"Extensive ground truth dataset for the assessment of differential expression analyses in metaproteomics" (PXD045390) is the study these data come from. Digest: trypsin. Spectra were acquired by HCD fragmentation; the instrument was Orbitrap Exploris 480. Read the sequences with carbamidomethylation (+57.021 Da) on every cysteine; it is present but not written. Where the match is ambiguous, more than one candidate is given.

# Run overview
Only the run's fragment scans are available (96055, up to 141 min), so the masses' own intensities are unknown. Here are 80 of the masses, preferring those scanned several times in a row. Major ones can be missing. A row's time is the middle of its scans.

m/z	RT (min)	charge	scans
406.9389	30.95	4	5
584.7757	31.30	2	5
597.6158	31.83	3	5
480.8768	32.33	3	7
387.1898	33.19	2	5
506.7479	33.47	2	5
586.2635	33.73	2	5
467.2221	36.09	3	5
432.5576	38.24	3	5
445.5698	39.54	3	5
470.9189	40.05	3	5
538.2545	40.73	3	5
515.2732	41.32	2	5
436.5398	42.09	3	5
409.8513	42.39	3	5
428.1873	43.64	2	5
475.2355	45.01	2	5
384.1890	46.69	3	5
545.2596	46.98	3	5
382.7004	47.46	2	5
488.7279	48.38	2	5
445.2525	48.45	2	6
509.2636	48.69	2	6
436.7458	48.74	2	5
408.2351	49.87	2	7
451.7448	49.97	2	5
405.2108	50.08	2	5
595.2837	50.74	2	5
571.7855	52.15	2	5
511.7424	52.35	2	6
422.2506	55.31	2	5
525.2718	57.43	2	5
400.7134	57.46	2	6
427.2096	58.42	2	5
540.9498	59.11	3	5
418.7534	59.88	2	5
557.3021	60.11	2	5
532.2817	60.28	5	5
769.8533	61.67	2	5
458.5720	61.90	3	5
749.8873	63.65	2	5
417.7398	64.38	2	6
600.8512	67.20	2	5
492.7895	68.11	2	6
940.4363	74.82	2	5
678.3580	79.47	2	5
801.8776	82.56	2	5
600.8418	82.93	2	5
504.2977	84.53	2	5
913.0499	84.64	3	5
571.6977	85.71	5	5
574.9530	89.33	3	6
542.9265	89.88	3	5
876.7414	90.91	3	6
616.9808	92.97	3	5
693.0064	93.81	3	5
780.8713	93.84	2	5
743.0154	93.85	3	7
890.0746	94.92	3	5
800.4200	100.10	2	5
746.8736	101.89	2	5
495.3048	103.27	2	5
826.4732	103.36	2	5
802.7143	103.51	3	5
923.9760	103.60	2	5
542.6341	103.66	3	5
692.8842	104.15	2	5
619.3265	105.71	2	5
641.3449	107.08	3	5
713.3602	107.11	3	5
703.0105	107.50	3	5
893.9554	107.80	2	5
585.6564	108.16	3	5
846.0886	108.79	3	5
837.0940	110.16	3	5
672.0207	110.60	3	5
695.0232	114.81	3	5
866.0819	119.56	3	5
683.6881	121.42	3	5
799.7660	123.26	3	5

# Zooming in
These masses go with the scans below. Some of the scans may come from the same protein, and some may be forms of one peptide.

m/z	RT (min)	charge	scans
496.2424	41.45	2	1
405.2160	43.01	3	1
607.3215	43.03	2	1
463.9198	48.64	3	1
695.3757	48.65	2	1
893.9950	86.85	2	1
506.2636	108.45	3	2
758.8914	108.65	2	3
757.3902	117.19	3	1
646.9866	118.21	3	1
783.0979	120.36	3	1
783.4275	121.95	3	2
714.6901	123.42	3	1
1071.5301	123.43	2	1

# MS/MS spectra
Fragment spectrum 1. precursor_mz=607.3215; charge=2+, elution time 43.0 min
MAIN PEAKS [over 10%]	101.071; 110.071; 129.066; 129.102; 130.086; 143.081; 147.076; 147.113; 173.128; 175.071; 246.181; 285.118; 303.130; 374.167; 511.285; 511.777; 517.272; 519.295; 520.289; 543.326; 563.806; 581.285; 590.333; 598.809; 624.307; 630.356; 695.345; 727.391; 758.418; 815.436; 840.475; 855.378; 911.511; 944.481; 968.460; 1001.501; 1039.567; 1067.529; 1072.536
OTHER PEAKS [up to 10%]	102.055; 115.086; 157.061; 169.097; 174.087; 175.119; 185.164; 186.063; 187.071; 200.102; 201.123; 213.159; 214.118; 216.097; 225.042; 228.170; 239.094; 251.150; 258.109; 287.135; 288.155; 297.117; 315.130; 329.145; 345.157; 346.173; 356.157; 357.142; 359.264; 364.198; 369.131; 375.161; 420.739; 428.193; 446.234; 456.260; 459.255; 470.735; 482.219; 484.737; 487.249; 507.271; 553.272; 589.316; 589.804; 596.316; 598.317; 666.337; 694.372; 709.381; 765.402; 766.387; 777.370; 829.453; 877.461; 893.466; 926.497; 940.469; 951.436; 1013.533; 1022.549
Hits:
  SSQAIHACLVK (high)
Protein: Gamma-glutamyl phosphate reductase (proA, Q1MA74, Rhizobium johnstonii)
Fragment ions: 147.113 [y1]; 246.181 [y2]; 359.264 [y3]; 519.295 [y4]; 590.333 [y5]; 727.391 [y6]; 364.198 [y6^2]; 840.475 [y7]; 420.739 [y7^2]; 911.511 [y8]; 456.260 [y8^2]; 1039.567 [y9]; 520.289 [y9^2]; 563.806 [y10^2]; 175.071 [b2]; 303.130 [b3]; 374.167 [b4]; 487.249 [b5]; 624.307 [b6]; 695.345 [b7]; 855.378 [b8]; 428.193 [b8^2]; 968.460 [b9]; 484.737 [b9^2]; 1067.529 [b10]; 129.102 [y1-18]; 130.086 [y1-17]; 228.170 [y2-18]; 1022.549 [y9-17]; 511.777 [y9-17^2]; 157.061 [b2-18]; 285.118 [b3-18]; 356.157 [b4-18]; 357.142 [b4-17]; 951.436 [b9-17]; 147.076 [a2]; 346.173 [a4]; 459.255 [a5]; 596.316 [a6]; 940.469 [a9]; 598.317 [prec-18^2]; 598.809 [prec-17^2]; 185.164 [int LV-28]; 200.102 [int QA]; 213.159 [int LV]; 216.097 [int SQ]; 251.150 [int IH]; 287.135 [int SQA]; 345.157 [int ACL]; 369.131 [int HAC]; 482.219 [int IHAC]; 101.071 [Q immonium]; 110.071 [H immonium]
Probably co-isolated: AAAGEGQIAAAER, charge 2, m/z 607.81; its peaks: 143.081 [b2]; 175.119 [y1]; 214.118 [b3]; 446.234 [y4]; 517.272 [y5]; 630.356 [y6]; 758.418 [y7]; 815.436 [y8]; 944.481 [y9]; 1001.501 [y10]; 1072.536 [y11]

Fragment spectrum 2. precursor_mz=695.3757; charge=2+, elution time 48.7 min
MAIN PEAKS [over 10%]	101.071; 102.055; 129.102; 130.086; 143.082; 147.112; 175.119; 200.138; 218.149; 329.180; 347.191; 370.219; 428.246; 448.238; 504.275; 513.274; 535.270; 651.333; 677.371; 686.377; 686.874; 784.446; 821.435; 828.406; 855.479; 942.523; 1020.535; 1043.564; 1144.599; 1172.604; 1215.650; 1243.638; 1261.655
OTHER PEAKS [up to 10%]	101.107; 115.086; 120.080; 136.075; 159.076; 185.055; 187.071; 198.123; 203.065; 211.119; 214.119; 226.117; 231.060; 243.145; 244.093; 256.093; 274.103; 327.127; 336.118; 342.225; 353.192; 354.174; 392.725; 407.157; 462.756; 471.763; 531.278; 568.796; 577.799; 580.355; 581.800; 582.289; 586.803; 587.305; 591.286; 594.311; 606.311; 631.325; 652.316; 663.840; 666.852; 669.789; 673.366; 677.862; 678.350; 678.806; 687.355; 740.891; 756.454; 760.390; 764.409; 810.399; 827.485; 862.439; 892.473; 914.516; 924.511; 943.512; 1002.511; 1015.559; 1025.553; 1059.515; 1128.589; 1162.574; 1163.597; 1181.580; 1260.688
Hits:
  AAARPLGFASTEAK (high)
Protein: Gamma-glutamyl phosphate reductase (proA, Q1MA74, Rhizobium johnstonii)
Fragment ions: 147.112 [y1]; 218.149 [y2]; 347.191 [y3]; 448.238 [y4]; 535.270 [y5]; 606.311 [y6]; 810.399 [y8]; 1020.535 [y10]; 143.082 [b2]; 214.119 [b3]; 370.219 [b4]; 580.355 [b6]; 784.446 [b8]; 392.725 [b8^2]; 855.479 [b9]; 428.246 [b9^2]; 942.523 [b10]; 471.763 [b10^2]; 1043.564 [b11]; 1172.604 [b12]; 586.803 [b12^2]; 1243.638 [b13]; 129.102 [y1-18]; 130.086 [y1-17]; 200.138 [y2-18]; 329.180 [y3-18]; 1002.511 [y10-18]; 353.192 [b4-17]; 924.511 [b10-18]; 462.756 [b10-18^2]; 1025.553 [b11-18]; 513.274 [b11-18^2]; 577.799 [b12-18^2]; 115.086 [a2]; 342.225 [a4]; 756.454 [a8]; 827.485 [a9]; 914.516 [a10]; 1215.650 [a13]; 686.377 [prec-18^2]; 686.874 [prec-17^2]; 159.076 [int AS]; 101.107 [K immonium]; 102.055 [E immonium]; 120.080 [F immonium]; 587.305 [b12^2+i]

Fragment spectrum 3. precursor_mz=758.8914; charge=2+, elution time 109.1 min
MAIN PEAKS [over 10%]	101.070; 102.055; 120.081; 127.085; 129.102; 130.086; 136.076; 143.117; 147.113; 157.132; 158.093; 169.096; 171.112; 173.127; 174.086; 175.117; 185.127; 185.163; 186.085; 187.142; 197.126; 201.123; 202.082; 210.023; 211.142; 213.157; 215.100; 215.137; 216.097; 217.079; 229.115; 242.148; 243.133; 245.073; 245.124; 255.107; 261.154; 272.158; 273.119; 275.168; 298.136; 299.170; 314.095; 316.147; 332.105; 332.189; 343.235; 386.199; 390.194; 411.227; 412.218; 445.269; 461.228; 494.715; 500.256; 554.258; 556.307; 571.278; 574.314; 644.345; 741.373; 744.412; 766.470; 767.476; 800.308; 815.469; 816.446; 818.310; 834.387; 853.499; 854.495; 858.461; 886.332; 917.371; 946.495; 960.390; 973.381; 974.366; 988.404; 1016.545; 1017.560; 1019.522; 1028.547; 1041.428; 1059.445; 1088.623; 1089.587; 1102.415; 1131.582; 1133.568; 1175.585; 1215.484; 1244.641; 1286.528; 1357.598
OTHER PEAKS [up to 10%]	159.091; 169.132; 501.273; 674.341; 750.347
Hits:
  NSALNAMADAILANK (high)
Protein: Gamma-glutamyl phosphate reductase (proA, Q1MA74, Rhizobium johnstonii)
Fragment ions: 147.113 [y1]; 261.154 [y2]; 332.189 [y3]; 445.269 [y4]; 744.412 [y7]; 815.469 [y8]; 946.495 [y9]; 1017.560 [y10]; 1131.582 [y11]; 1244.641 [y12]; 202.082 [b2]; 273.119 [b3]; 386.199 [b4]; 500.256 [b5]; 571.278 [b6]; 129.102 [y1-18]; 130.086 [y1-17]; 255.107 [b3-18]; 554.258 [b6-17]; 174.086 [a2]; 245.124 [a3]; 272.158 [int SAL]; 299.170 [int ALN]

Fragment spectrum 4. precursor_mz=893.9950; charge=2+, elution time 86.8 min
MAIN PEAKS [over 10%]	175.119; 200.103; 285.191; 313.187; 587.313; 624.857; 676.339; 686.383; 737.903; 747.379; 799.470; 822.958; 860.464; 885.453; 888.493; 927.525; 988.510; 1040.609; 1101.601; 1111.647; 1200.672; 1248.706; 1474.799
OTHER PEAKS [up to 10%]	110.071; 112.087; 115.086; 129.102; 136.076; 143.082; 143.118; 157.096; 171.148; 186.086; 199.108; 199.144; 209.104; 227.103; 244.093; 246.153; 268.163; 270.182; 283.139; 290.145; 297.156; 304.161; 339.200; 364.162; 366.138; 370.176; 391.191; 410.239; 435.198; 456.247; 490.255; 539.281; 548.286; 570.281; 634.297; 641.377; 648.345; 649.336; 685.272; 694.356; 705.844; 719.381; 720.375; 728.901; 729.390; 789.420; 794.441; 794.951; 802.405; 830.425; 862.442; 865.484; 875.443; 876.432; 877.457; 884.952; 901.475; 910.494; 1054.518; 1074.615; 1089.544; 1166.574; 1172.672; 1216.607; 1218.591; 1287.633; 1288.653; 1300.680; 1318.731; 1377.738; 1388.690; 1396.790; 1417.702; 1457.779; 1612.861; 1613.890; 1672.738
Hits:
  AAGLPEHAIQLVPVTDR (high)
Protein: Gamma-glutamyl phosphate reductase (proA, Q1MA74, Rhizobium johnstonii)
Fragment ions: 175.119 [y1]; 290.145 [y2]; 391.191 [y3]; 490.255 [y4]; 587.313 [y5]; 686.383 [y6]; 799.470 [y7]; 927.525 [y8]; 1040.609 [y9]; 1111.647 [y10]; 1248.706 [y11]; 624.857 [y11^2]; 1377.738 [y12]; 1474.799 [y13]; 737.903 [y13^2]; 794.441 [y14^2]; 822.958 [y15^2]; 143.082 [b2]; 200.103 [b3]; 313.187 [b4]; 410.239 [b5]; 539.281 [b6]; 676.339 [b7]; 747.379 [b8]; 860.464 [b9]; 988.510 [b10]; 1101.601 [b11]; 1200.672 [b12]; 1396.790 [b14]; 1612.861 [b16]; 570.281 [y5-17]; 910.494 [y8-17]; 1457.779 [y13-17]; 728.901 [y13-18^2]; 729.390 [y13-17^2]; 115.086 [a2]; 285.191 [a4]; 648.345 [a7]; 719.381 [a8]; 1172.672 [a12]; 199.108 [int PE-28]; 209.104 [int HA]; 227.103 [int PE]; 268.163 [int GLP]; 339.200 [int AGLP]; 364.162 [int PEH]; 435.198 [int PEHA]; 548.286 [int PEHAI]; 110.071 [H immonium]; 112.087 [R-17 immonium]

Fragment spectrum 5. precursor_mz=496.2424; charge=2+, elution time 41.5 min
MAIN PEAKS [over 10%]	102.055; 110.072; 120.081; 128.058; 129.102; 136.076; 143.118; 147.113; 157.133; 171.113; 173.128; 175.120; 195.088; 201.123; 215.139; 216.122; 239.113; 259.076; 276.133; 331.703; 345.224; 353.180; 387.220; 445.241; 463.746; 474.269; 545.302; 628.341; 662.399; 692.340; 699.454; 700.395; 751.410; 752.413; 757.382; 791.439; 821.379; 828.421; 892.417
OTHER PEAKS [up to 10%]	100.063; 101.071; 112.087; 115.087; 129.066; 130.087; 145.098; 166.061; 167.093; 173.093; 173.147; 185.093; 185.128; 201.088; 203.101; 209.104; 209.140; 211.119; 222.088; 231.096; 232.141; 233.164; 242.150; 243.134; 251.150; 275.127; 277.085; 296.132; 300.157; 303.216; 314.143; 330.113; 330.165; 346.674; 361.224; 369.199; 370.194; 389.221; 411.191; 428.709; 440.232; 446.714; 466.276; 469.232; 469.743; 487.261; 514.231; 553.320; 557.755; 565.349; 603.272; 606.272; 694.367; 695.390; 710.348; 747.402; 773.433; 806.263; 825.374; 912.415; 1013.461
Hits:
  VAEM[+15.9949]AEGIR (fairly high)
Protein: Gamma-glutamyl phosphate reductase (proA, Q1MA74, Rhizobium johnstonii)
Fragment ions: 175.120 [y1]; 345.224 [y3]; 474.269 [y4]; 545.302 [y5]; 692.340 [y6]; 346.674 [y6^2]; 821.379 [y7]; 411.191 [y7^2]; 892.417 [y8]; 446.714 [y8^2]; 171.113 [b2]; 300.157 [b3]; 628.341 [y6-64]; 757.382 [y7-64]; 828.421 [y8-64]; 143.118 [a2]; 102.055 [E immonium]; 112.087 [R-17 immonium]

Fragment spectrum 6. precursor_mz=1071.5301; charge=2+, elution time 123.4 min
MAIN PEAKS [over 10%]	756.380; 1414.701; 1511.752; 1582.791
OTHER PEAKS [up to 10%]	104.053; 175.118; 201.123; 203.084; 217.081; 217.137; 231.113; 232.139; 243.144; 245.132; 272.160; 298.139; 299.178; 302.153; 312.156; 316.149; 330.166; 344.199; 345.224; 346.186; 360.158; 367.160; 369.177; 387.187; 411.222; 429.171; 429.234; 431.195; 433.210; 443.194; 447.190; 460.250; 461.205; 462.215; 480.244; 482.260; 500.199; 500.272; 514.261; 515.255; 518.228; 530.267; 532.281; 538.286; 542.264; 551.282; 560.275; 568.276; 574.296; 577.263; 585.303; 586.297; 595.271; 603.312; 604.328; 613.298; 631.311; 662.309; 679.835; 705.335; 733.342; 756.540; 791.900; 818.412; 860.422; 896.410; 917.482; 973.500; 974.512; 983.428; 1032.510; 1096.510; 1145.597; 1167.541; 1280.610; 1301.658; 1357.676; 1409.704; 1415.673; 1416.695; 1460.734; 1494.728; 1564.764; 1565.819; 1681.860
Hits:
  MLDTVAPGPDIDVLMNDIGR (high)
Protein: Gamma-glutamyl phosphate reductase (proA, Q1MA74, Rhizobium johnstonii)
Fragment ions: 175.118 [y1]; 232.139 [y2]; 345.224 [y3]; 460.250 [y4]; 574.296 [y5]; 705.335 [y6]; 818.412 [y7]; 917.482 [y8]; 1032.510 [y9]; 1145.597 [y10]; 1357.676 [y12]; 1414.701 [y13]; 1511.752 [y14]; 756.380 [y14^2]; 1582.791 [y15]; 791.900 [y15^2]; 1681.860 [y16]; 245.132 [b2]; 360.158 [b3]; 461.205 [b4]; 560.275 [b5]; 631.311 [b6]; 1494.728 [y14-17]; 1564.764 [y15-18]; 443.194 [b4-18]; 542.264 [b5-18]; 613.298 [b6-18]; 217.137 [a2]; 433.210 [a4]; 532.281 [a5]; 603.312 [a6]; 201.123 [int TV]; 217.081 [int DT]; 272.160 [int TVA]; 298.139 [int DTV-18]; 312.156 [int LDT-18]; 316.149 [int DTV]; 330.166 [int LDT]; 344.199 [int VLM]; 367.160 [int PGPD]; 387.187 [int DTVA]; 429.234 [int LDTV]; 480.244 [int PGPDI]; 595.271 [int PGPDID]; 104.053 [M immonium]

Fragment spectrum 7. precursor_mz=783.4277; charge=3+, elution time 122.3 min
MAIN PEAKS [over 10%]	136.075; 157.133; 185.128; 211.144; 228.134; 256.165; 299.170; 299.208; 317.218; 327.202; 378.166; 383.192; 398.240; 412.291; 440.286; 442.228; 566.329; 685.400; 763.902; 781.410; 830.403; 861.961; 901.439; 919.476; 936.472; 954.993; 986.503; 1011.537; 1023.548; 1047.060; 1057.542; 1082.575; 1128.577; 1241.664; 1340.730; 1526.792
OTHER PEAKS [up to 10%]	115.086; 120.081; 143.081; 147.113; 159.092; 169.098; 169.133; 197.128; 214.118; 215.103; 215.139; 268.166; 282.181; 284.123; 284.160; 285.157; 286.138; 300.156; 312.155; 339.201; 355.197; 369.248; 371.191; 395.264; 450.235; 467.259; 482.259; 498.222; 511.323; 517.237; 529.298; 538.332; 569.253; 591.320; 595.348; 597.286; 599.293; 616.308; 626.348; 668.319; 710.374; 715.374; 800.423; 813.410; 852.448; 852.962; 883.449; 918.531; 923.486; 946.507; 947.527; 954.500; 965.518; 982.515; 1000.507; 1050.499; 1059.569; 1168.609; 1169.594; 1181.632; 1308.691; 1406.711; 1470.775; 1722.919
Hits:
  AIAALADPVGEVIAAWDRPN[+0.9840]GLK (high)
Protein: Gamma-glutamyl phosphate reductase (proA, Q1MA74, Rhizobium johnstonii)
Fragment ions: 147.113 [y1]; 317.218 [y3]; 529.298 [y5]; 685.400 [y6]; 800.423 [y7]; 986.503 [y8]; 1057.542 [y9]; 1128.577 [y10]; 1241.664 [y11]; 1340.730 [y12]; 1526.792 [y14]; 763.902 [y14^2]; 1722.919 [y16]; 861.961 [y16^2]; 919.476 [y17^2]; 954.993 [y18^2]; 1011.537 [y19^2]; 1047.060 [y20^2]; 1082.575 [y21^2]; 185.128 [b2]; 256.165 [b3]; 327.202 [b4]; 440.286 [b5]; 511.323 [b6]; 626.348 [b7]; 299.208 [y3-18]; 852.962 [y16-18^2]; 157.133 [a2]; 412.291 [a5]; 115.086 [int AA-28]; 143.081 [int AA]; 169.133 [int PV-28]; 197.128 [int PV]; 284.123 [int ADP]; 286.138 [int VGE]; 300.156 [int LAD]; 312.155 [int DPV]; 369.248 [int IAAL]; 371.191 [int ALAD]; 383.192 [int ADPV]; 482.259 [int PVGEV]; 595.348 [int PVGEVI]; 159.092 [W immonium]

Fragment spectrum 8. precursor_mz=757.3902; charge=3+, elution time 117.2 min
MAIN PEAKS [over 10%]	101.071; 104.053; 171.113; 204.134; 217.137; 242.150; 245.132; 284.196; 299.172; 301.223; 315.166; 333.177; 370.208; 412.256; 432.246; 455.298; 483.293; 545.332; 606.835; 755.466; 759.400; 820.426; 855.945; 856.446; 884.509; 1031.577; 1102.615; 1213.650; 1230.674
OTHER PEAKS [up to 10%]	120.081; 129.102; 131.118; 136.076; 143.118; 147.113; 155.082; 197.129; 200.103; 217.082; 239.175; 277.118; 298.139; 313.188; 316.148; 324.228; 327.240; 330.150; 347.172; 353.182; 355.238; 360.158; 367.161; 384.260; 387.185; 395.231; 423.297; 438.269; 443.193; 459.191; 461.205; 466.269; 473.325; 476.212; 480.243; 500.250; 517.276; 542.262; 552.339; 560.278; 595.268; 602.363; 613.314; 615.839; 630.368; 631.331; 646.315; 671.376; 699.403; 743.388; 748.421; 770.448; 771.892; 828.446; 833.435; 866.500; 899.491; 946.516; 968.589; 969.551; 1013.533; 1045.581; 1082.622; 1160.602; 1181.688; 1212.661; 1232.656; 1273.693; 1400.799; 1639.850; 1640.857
Compared with scan 6, the neutral mass is about 128.10 Da heavier. Shared peaks include scan 6's b2, b3, b4 and b5. Moved by the same mass: scan 6's y3 to 473.325 (y4 here), y6 to 833.435 (y7 here), y7 to 946.516 (y8 here), y8 to 1045.581 (y9 here), y9 to 1160.602 (y10 here).
Hits:
  MLDTVAPGPDIDVLMNDIGRK (high)
Protein: Gamma-glutamyl phosphate reductase (proA, Q1MA74, Rhizobium johnstonii)
Fragment ions: 147.113 [y1]; 473.325 [y4]; 833.435 [y7]; 946.516 [y8]; 1045.581 [y9]; 1160.602 [y10]; 1273.693 [y11]; 743.388 [y13^2]; 771.892 [y14^2]; 1639.850 [y15]; 820.426 [y15^2]; 855.945 [y16^2]; 245.132 [b2]; 360.158 [b3]; 461.205 [b4]; 560.278 [b5]; 129.102 [y1-18]; 443.193 [b4-18]; 542.262 [b5-18]; 217.137 [a2]; 104.053 [M immonium]; 856.446 [y16^2+i]; 1640.857 [y15+i]
Probably co-isolated: LGIQAFEPILVEGK, charge 2, m/z 757.43; its peaks: 171.113 [b2]; 204.134 [y2]; 284.196 [b3]; 333.177 [y3]; 412.256 [b4]; 432.246 [y4]; 483.293 [b5]; 545.332 [y5]; 755.466 [y7]; 759.400 [b7]; 884.509 [y8]; 1031.577 [y9]; 1082.622 [b10]; 1102.615 [y10]; 1181.688 [b11]; 1230.674 [y11]

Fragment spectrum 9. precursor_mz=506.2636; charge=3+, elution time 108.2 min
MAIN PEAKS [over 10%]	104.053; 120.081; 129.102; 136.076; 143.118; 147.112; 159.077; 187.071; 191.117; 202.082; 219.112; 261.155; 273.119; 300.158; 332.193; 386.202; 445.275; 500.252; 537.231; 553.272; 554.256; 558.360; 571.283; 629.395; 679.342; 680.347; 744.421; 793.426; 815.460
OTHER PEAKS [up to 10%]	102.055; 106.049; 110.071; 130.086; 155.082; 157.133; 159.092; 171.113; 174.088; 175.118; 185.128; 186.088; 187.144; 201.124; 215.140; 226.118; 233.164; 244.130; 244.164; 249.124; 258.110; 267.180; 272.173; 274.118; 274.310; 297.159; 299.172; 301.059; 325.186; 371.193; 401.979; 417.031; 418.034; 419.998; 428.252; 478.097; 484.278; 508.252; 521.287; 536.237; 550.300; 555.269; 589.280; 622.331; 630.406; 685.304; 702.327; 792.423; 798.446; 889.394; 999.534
The same neutral mass as scan 3, at another charge. Recurring here: scan 3's b4, b6, y1, y2, y3, y4, y7 and y8.
Hits:
  NSALNAMADAILANK (high)
Protein: Gamma-glutamyl phosphate reductase (proA, Q1MA74, Rhizobium johnstonii)
Fragment ions: 147.112 [y1]; 261.155 [y2]; 332.193 [y3]; 445.275 [y4]; 558.360 [y5]; 629.395 [y6]; 744.421 [y7]; 815.460 [y8]; 202.082 [b2]; 273.119 [b3]; 386.202 [b4]; 571.283 [b6]; 702.327 [b7]; 129.102 [y1-18]; 130.086 [y1-17]; 244.130 [y2-17]; 428.252 [y4-17]; 999.534 [y10-18]; 553.272 [b6-18]; 554.256 [b6-17]; 685.304 [b7-17]; 174.088 [a2]; 157.133 [int AL-28]; 159.077 [int SA]; 185.128 [int AL]; 186.088 [int NA]; 187.071 [int AD]; 258.110 [int ADA]; 299.172 [int ALN]; 371.193 [int ADAI]; 104.053 [M immonium]

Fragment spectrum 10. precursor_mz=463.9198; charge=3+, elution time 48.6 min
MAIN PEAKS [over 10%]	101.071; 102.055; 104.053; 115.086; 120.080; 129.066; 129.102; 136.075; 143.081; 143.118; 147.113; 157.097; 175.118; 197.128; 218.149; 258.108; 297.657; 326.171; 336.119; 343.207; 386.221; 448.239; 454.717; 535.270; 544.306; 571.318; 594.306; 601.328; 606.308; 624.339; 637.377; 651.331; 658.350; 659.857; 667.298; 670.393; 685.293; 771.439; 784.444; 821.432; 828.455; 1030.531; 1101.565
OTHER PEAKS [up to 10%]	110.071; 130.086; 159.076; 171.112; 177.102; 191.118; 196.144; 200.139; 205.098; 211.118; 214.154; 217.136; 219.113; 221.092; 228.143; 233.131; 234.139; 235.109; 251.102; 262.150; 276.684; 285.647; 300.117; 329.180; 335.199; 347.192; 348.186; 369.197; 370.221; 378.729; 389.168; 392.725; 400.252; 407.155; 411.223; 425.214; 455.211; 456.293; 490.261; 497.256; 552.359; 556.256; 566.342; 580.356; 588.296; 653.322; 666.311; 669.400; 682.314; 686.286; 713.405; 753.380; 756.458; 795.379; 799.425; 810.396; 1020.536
Same neutral mass as scan 2, at another charge and at about the same time. Recurring here: scan 2's y1, y2, y3, y4, y5, y6, y8 and y10.
Hits:
  AAARPLGFASTEAK (high)
Protein: Gamma-glutamyl phosphate reductase (proA, Q1MA74, Rhizobium johnstonii)
Fragment ions: 147.113 [y1]; 218.149 [y2]; 347.192 [y3]; 448.239 [y4]; 535.270 [y5]; 606.308 [y6]; 753.380 [y7]; 810.396 [y8]; 1020.536 [y10]; 624.339 [y12^2]; 659.857 [y13^2]; 143.081 [b2]; 370.221 [b4]; 234.139 [b5^2]; 580.356 [b6]; 637.377 [b7]; 784.444 [b8]; 392.725 [b8^2]; 129.102 [y1-18]; 130.086 [y1-17]; 200.139 [y2-18]; 329.180 [y3-18]; 588.296 [y6-18]; 177.102 [b4-17^2]; 115.086 [a2]; 552.359 [a6]; 389.168 [int ASTE]; 102.055 [E immonium]; 120.080 [F immonium]
Probably co-isolated: VGIGGPVGSGK, charge 2, m/z 464.27; its peaks: 157.097 [b2]; 348.186 [y4]; 544.306 [y6]; 601.328 [y7]; 658.350 [y8]; 771.439 [y9]; 828.455 [y10]

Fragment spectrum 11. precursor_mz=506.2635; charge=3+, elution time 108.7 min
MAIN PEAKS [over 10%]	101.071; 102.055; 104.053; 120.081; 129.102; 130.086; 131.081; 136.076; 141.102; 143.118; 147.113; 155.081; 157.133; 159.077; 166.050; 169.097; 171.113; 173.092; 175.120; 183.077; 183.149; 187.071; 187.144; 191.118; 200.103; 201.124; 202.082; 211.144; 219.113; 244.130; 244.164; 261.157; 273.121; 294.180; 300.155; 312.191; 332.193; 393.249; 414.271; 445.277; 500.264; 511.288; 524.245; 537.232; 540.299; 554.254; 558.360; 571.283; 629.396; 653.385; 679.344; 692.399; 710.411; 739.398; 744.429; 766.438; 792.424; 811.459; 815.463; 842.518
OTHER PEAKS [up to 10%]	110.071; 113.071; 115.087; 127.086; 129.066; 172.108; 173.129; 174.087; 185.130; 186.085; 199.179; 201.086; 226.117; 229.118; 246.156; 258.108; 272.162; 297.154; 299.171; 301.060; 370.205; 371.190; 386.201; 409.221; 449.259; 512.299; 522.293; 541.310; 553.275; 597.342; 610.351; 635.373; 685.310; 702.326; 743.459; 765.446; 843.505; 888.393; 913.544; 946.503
Same precursor as scan 9 and at about the same time. The peaks in common include scan 9's y1, y2, y3, y4, y5, y6, y7 and y8.
Hits:
  NSALNAMADAILANK (high)
Protein: Gamma-glutamyl phosphate reductase (proA, Q1MA74, Rhizobium johnstonii)
Fragment ions: 147.113 [y1]; 261.157 [y2]; 131.081 [y2^2]; 332.193 [y3]; 445.277 [y4]; 558.360 [y5]; 629.396 [y6]; 744.429 [y7]; 815.463 [y8]; 946.503 [y9]; 202.082 [b2]; 273.121 [b3]; 386.201 [b4]; 571.283 [b6]; 702.326 [b7]; 888.393 [b9]; 129.102 [y1-18]; 130.086 [y1-17]; 244.130 [y2-17]; 553.275 [b6-18]; 554.254 [b6-17]; 174.087 [a2]; 500.264 [prec-18^3]; 258.108 [int ADA]; 272.162 [int SAL]; 299.171 [int ALN]; 300.155 [int DAI]; 104.053 [M immonium]

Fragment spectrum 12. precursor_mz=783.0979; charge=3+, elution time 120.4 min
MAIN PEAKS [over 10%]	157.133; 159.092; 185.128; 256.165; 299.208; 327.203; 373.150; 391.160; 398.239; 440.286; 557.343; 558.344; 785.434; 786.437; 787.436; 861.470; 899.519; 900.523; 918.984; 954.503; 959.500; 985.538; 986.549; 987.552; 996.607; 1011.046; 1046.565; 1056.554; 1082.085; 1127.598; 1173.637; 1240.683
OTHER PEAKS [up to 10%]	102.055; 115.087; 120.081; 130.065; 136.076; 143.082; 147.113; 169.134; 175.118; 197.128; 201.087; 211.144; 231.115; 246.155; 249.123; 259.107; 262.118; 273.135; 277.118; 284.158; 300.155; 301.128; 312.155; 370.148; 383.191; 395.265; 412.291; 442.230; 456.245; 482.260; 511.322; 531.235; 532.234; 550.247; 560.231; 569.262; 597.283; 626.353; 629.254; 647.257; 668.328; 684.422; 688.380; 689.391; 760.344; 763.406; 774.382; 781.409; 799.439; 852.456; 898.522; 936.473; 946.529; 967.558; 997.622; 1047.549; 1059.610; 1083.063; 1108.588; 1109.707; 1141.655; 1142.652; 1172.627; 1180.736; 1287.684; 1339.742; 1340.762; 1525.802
Compared with scan 7, this peptide measures about 0.99 Da lighter. Shared peaks include that scan's b2, b3, b4, b5, b6, b7 and y1. Shifted by that mass: that scan's y6 to 684.422, y7 to 799.439, y9 to 1056.554, y10 to 1127.598, y11 to 1240.683.
Hits:
  AIAALADPVGEVIAAWDRPNGLK (high)
Protein: Gamma-glutamyl phosphate reductase (proA, Q1MA74, Rhizobium johnstonii)
Fragment ions: 147.113 [y1]; 684.422 [y6]; 799.439 [y7]; 1056.554 [y9]; 1127.598 [y10]; 1240.683 [y11]; 1339.742 [y12]; 1525.802 [y14]; 763.406 [y14^2]; 861.470 [y16^2]; 918.984 [y17^2]; 954.503 [y18^2]; 1011.046 [y19^2]; 1046.565 [y20^2]; 1082.085 [y21^2]; 185.128 [b2]; 256.165 [b3]; 327.203 [b4]; 440.286 [b5]; 511.322 [b6]; 626.353 [b7]; 299.208 [y3-18]; 852.456 [y16-18^2]; 157.133 [a2]; 412.291 [a5]; 115.087 [int AA-28]; 143.082 [int AA]; 169.134 [int PV-28]; 197.128 [int PV]; 300.155 [int LAD]; 312.155 [int DPV]; 373.150 [int AWD]; 383.191 [int ADPV]; 482.260 [int PVGEV]; 102.055 [E immonium]; 159.092 [W immonium]

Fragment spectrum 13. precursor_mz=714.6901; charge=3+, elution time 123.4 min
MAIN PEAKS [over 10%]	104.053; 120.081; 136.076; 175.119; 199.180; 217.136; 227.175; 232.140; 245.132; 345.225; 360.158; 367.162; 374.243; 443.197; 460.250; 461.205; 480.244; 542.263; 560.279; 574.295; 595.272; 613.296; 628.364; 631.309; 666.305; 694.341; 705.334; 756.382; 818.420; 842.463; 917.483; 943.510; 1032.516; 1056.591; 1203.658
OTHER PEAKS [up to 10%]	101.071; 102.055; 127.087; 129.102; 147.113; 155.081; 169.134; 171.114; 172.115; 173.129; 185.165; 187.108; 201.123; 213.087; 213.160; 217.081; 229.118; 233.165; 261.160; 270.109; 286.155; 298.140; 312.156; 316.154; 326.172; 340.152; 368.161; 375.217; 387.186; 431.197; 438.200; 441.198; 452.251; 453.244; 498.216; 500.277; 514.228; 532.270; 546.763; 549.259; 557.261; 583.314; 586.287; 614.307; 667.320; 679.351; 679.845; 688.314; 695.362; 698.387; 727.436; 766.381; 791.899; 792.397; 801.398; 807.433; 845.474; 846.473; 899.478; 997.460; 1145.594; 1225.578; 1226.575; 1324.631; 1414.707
The same neutral mass as scan 6, at another charge and at about the same time. The peaks in common include scan 6's y6, y7, y8, y9, y10, y13, y14^2 and y15^2.
Hits:
  MLDTVAPGPDIDVLMNDIGR (high)
Protein: Gamma-glutamyl phosphate reductase (proA, Q1MA74, Rhizobium johnstonii)
Fragment ions: 175.119 [y1]; 232.140 [y2]; 345.225 [y3]; 460.250 [y4]; 574.295 [y5]; 705.334 [y6]; 818.420 [y7]; 917.483 [y8]; 1032.516 [y9]; 1145.594 [y10]; 679.351 [y12^2]; 1414.707 [y13]; 756.382 [y14^2]; 791.899 [y15^2]; 245.132 [b2]; 360.158 [b3]; 461.205 [b4]; 560.279 [b5]; 631.309 [b6]; 997.460 [b10]; 1225.578 [b12]; 1324.631 [b13]; 557.261 [y5-17]; 688.314 [y6-17]; 801.398 [y7-17]; 899.478 [y8-18]; 443.197 [b4-18]; 542.263 [b5-18]; 613.296 [b6-18]; 217.136 [a2]; 127.087 [int PG-28]; 155.081 [int PG]; 171.114 [int VA]; 173.129 [int TV-28]; 185.165 [int VL-28]; 201.123 [int TV]; 213.087 [int PD]; 213.160 [int VL]; 217.081 [int DT]; 229.118 [int LD]; 270.109 [int GPD]; 326.172 [int PDI]; 367.162 [int PGPD]; 387.186 [int DTVA]; 441.198 [int PDID]; 480.244 [int PGPDI]; 595.272 [int PGPDID]; 104.053 [M immonium]; 792.397 [y15^2+i]; 1226.575 [b12+i]

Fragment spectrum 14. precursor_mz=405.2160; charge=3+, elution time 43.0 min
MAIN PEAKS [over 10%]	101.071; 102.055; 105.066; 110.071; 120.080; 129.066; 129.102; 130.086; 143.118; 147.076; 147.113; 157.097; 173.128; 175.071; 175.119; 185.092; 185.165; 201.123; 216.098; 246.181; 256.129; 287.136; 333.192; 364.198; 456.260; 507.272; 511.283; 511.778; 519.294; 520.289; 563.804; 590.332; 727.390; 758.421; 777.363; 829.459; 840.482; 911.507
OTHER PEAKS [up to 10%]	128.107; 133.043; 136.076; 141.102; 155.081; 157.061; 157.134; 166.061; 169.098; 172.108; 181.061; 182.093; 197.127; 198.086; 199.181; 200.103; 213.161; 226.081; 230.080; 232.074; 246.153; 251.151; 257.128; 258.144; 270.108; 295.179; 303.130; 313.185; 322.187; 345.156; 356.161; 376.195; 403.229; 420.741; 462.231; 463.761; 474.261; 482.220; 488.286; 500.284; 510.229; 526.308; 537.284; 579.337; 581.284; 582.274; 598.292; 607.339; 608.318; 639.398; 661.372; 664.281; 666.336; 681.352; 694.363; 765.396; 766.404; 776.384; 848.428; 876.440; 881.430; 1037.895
The same neutral mass as scan 1, at another charge and at about the same time. Shared peaks include that scan's y6, y6^2, y7, y7^2, y8, y8^2, y9^2 and y10^2.
Hits:
  SSQAIHACLVK (high)
Protein: Gamma-glutamyl phosphate reductase (proA, Q1MA74, Rhizobium johnstonii)
Fragment ions: 147.113 [y1]; 246.181 [y2]; 519.294 [y4]; 590.332 [y5]; 727.390 [y6]; 364.198 [y6^2]; 840.482 [y7]; 420.741 [y7^2]; 911.507 [y8]; 456.260 [y8^2]; 520.289 [y9^2]; 563.804 [y10^2]; 175.071 [b2]; 303.130 [b3]; 129.102 [y1-18]; 130.086 [y1-17]; 511.778 [y9-17^2]; 157.061 [b2-18]; 147.076 [a2]; 287.136 [int SQA]; 313.185 [int QAI]; 322.187 [int AIH]; 345.156 [int ACL]; 482.220 [int IHAC]; 101.071 [Q immonium]; 110.071 [H immonium]; 133.043 [C(cam) immonium]

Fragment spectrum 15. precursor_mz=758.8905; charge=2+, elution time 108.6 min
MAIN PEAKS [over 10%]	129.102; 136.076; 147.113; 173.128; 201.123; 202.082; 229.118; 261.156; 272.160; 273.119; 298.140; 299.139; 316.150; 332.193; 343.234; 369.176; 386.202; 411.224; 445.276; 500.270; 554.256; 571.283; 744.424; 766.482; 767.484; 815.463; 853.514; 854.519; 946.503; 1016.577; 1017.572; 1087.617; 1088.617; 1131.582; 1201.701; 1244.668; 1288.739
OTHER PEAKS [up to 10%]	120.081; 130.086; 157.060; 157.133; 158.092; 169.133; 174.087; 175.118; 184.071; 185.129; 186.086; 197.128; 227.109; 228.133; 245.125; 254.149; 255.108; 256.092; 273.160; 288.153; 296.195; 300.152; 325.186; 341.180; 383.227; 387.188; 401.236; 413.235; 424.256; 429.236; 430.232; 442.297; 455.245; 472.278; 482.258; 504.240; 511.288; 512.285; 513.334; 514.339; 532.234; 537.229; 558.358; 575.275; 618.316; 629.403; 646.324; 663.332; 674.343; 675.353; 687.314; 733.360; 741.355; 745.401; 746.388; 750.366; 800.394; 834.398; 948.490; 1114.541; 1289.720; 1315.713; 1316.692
Same precursor as scan 3 and at about the same time. Shared peaks include that scan's y2, y3, y4, y7, y8, y9, y11 and y12.
Hits:
  NSALNAMADAILANK (high)
Protein: Gamma-glutamyl phosphate reductase (proA, Q1MA74, Rhizobium johnstonii)
Fragment ions: 147.113 [y1]; 261.156 [y2]; 332.193 [y3]; 445.276 [y4]; 558.358 [y5]; 629.403 [y6]; 744.424 [y7]; 815.463 [y8]; 946.503 [y9]; 1131.582 [y11]; 1244.668 [y12]; 1315.713 [y13]; 202.082 [b2]; 273.119 [b3]; 386.202 [b4]; 571.283 [b6]; 129.102 [y1-18]; 130.086 [y1-17]; 500.270 [y10-18^2]; 184.071 [b2-18]; 255.108 [b3-18]; 256.092 [b3-17]; 369.176 [b4-17]; 554.256 [b6-17]; 174.087 [a2]; 245.125 [a3]; 254.149 [int SAL-18]; 272.160 [int SAL]; 300.152 [int DAI]
Probably co-isolated: DLSLAYSPGVAVPVK, charge 2, m/z 758.42; its peaks: 229.118 [b2]; 316.150 [b3]; 343.234 [y3]; 429.236 [b4]; 663.332 [b6]; 750.366 [b7]; 766.482 [y8]; 853.514 [y9]; 1016.577 [y10]; 1087.617 [y11]

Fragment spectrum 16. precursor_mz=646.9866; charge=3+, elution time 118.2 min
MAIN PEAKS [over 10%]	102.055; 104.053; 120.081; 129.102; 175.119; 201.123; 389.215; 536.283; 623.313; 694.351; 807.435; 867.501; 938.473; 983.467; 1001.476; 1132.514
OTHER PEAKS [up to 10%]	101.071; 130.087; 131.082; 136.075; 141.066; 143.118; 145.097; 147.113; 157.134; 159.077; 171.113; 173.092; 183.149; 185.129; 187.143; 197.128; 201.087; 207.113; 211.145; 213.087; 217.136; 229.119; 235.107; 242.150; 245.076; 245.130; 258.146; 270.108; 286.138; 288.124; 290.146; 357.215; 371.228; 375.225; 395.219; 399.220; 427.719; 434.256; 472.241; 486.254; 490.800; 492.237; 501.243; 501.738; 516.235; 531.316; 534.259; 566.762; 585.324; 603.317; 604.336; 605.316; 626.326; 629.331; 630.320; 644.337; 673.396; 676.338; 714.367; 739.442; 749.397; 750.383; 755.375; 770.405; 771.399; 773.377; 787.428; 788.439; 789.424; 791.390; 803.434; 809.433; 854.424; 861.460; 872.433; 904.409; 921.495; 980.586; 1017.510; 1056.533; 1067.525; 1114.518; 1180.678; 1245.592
Hits:
  DLKDIEGTEMLASFVDR (high)
Protein: Gamma-glutamyl phosphate reductase (proA, Q1MA74, Rhizobium johnstonii)
Fragment ions: 175.119 [y1]; 290.146 [y2]; 389.215 [y3]; 536.283 [y4]; 623.313 [y5]; 694.351 [y6]; 807.435 [y7]; 938.473 [y8]; 1067.525 [y9]; 534.259 [y9^2]; 229.119 [b2]; 357.215 [b3]; 472.241 [b4]; 585.324 [b5]; 714.367 [b6]; 872.433 [b8]; 1001.476 [b9]; 501.243 [b9^2]; 1132.514 [b10]; 566.762 [b10^2]; 1245.592 [b11]; 676.338 [y6-18]; 789.424 [y7-18]; 395.219 [y7-18^2]; 854.424 [b8-18]; 427.719 [b8-18^2]; 983.467 [b9-18]; 492.237 [b9-18^2]; 1114.518 [b10-18]; 201.123 [a2]; 131.082 [int GT-28]; 141.066 [int GT-18]; 157.134 [int LA-28]; 159.077 [int GT]; 185.129 [int LA]; 207.113 [int SF-28]; 217.136 [int ML-28]; 235.107 [int SF]; 245.130 [int ML]; 486.254 [int KDIE]; 102.055 [E immonium]; 104.053 [M immonium]; 120.081 [F immonium]

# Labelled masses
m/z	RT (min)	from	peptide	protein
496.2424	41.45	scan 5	VAEM[+15.9949]AEGIR	proA
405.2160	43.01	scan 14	SSQAIHACLVK	proA
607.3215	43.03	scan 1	SSQAIHACLVK	proA
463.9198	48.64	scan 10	AAARPLGFASTEAK	proA
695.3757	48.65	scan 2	AAARPLGFASTEAK	proA
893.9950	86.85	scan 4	AAGLPEHAIQLVPVTDR	proA
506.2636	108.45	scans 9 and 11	NSALNAMADAILANK	proA
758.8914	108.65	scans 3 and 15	NSALNAMADAILANK	proA
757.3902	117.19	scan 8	MLDTVAPGPDIDVLMNDIGRK	proA
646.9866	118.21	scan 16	DLKDIEGTEMLASFVDR	proA
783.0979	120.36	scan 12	AIAALADPVGEVIAAWDRPNGLK	proA
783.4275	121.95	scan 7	AIAALADPVGEVIAAWDRPN[+0.9840]GLK	proA
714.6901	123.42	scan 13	MLDTVAPGPDIDVLMNDIGR	proA
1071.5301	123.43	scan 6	MLDTVAPGPDIDVLMNDIGR	proA

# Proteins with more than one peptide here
- Scans 1, 2, 3, 4, 5, 6, 7, 8, 9, 10, 11, 12, 13, 14, 15 and 16: 9 peptides of Gamma-glutamyl phosphate reductase (proA, Q1MA74, Rhizobium johnstonii). These scans cover residues 1-21, 24-52, 62-78, 86-117, 164-174 and 178-194 of its 427 residues.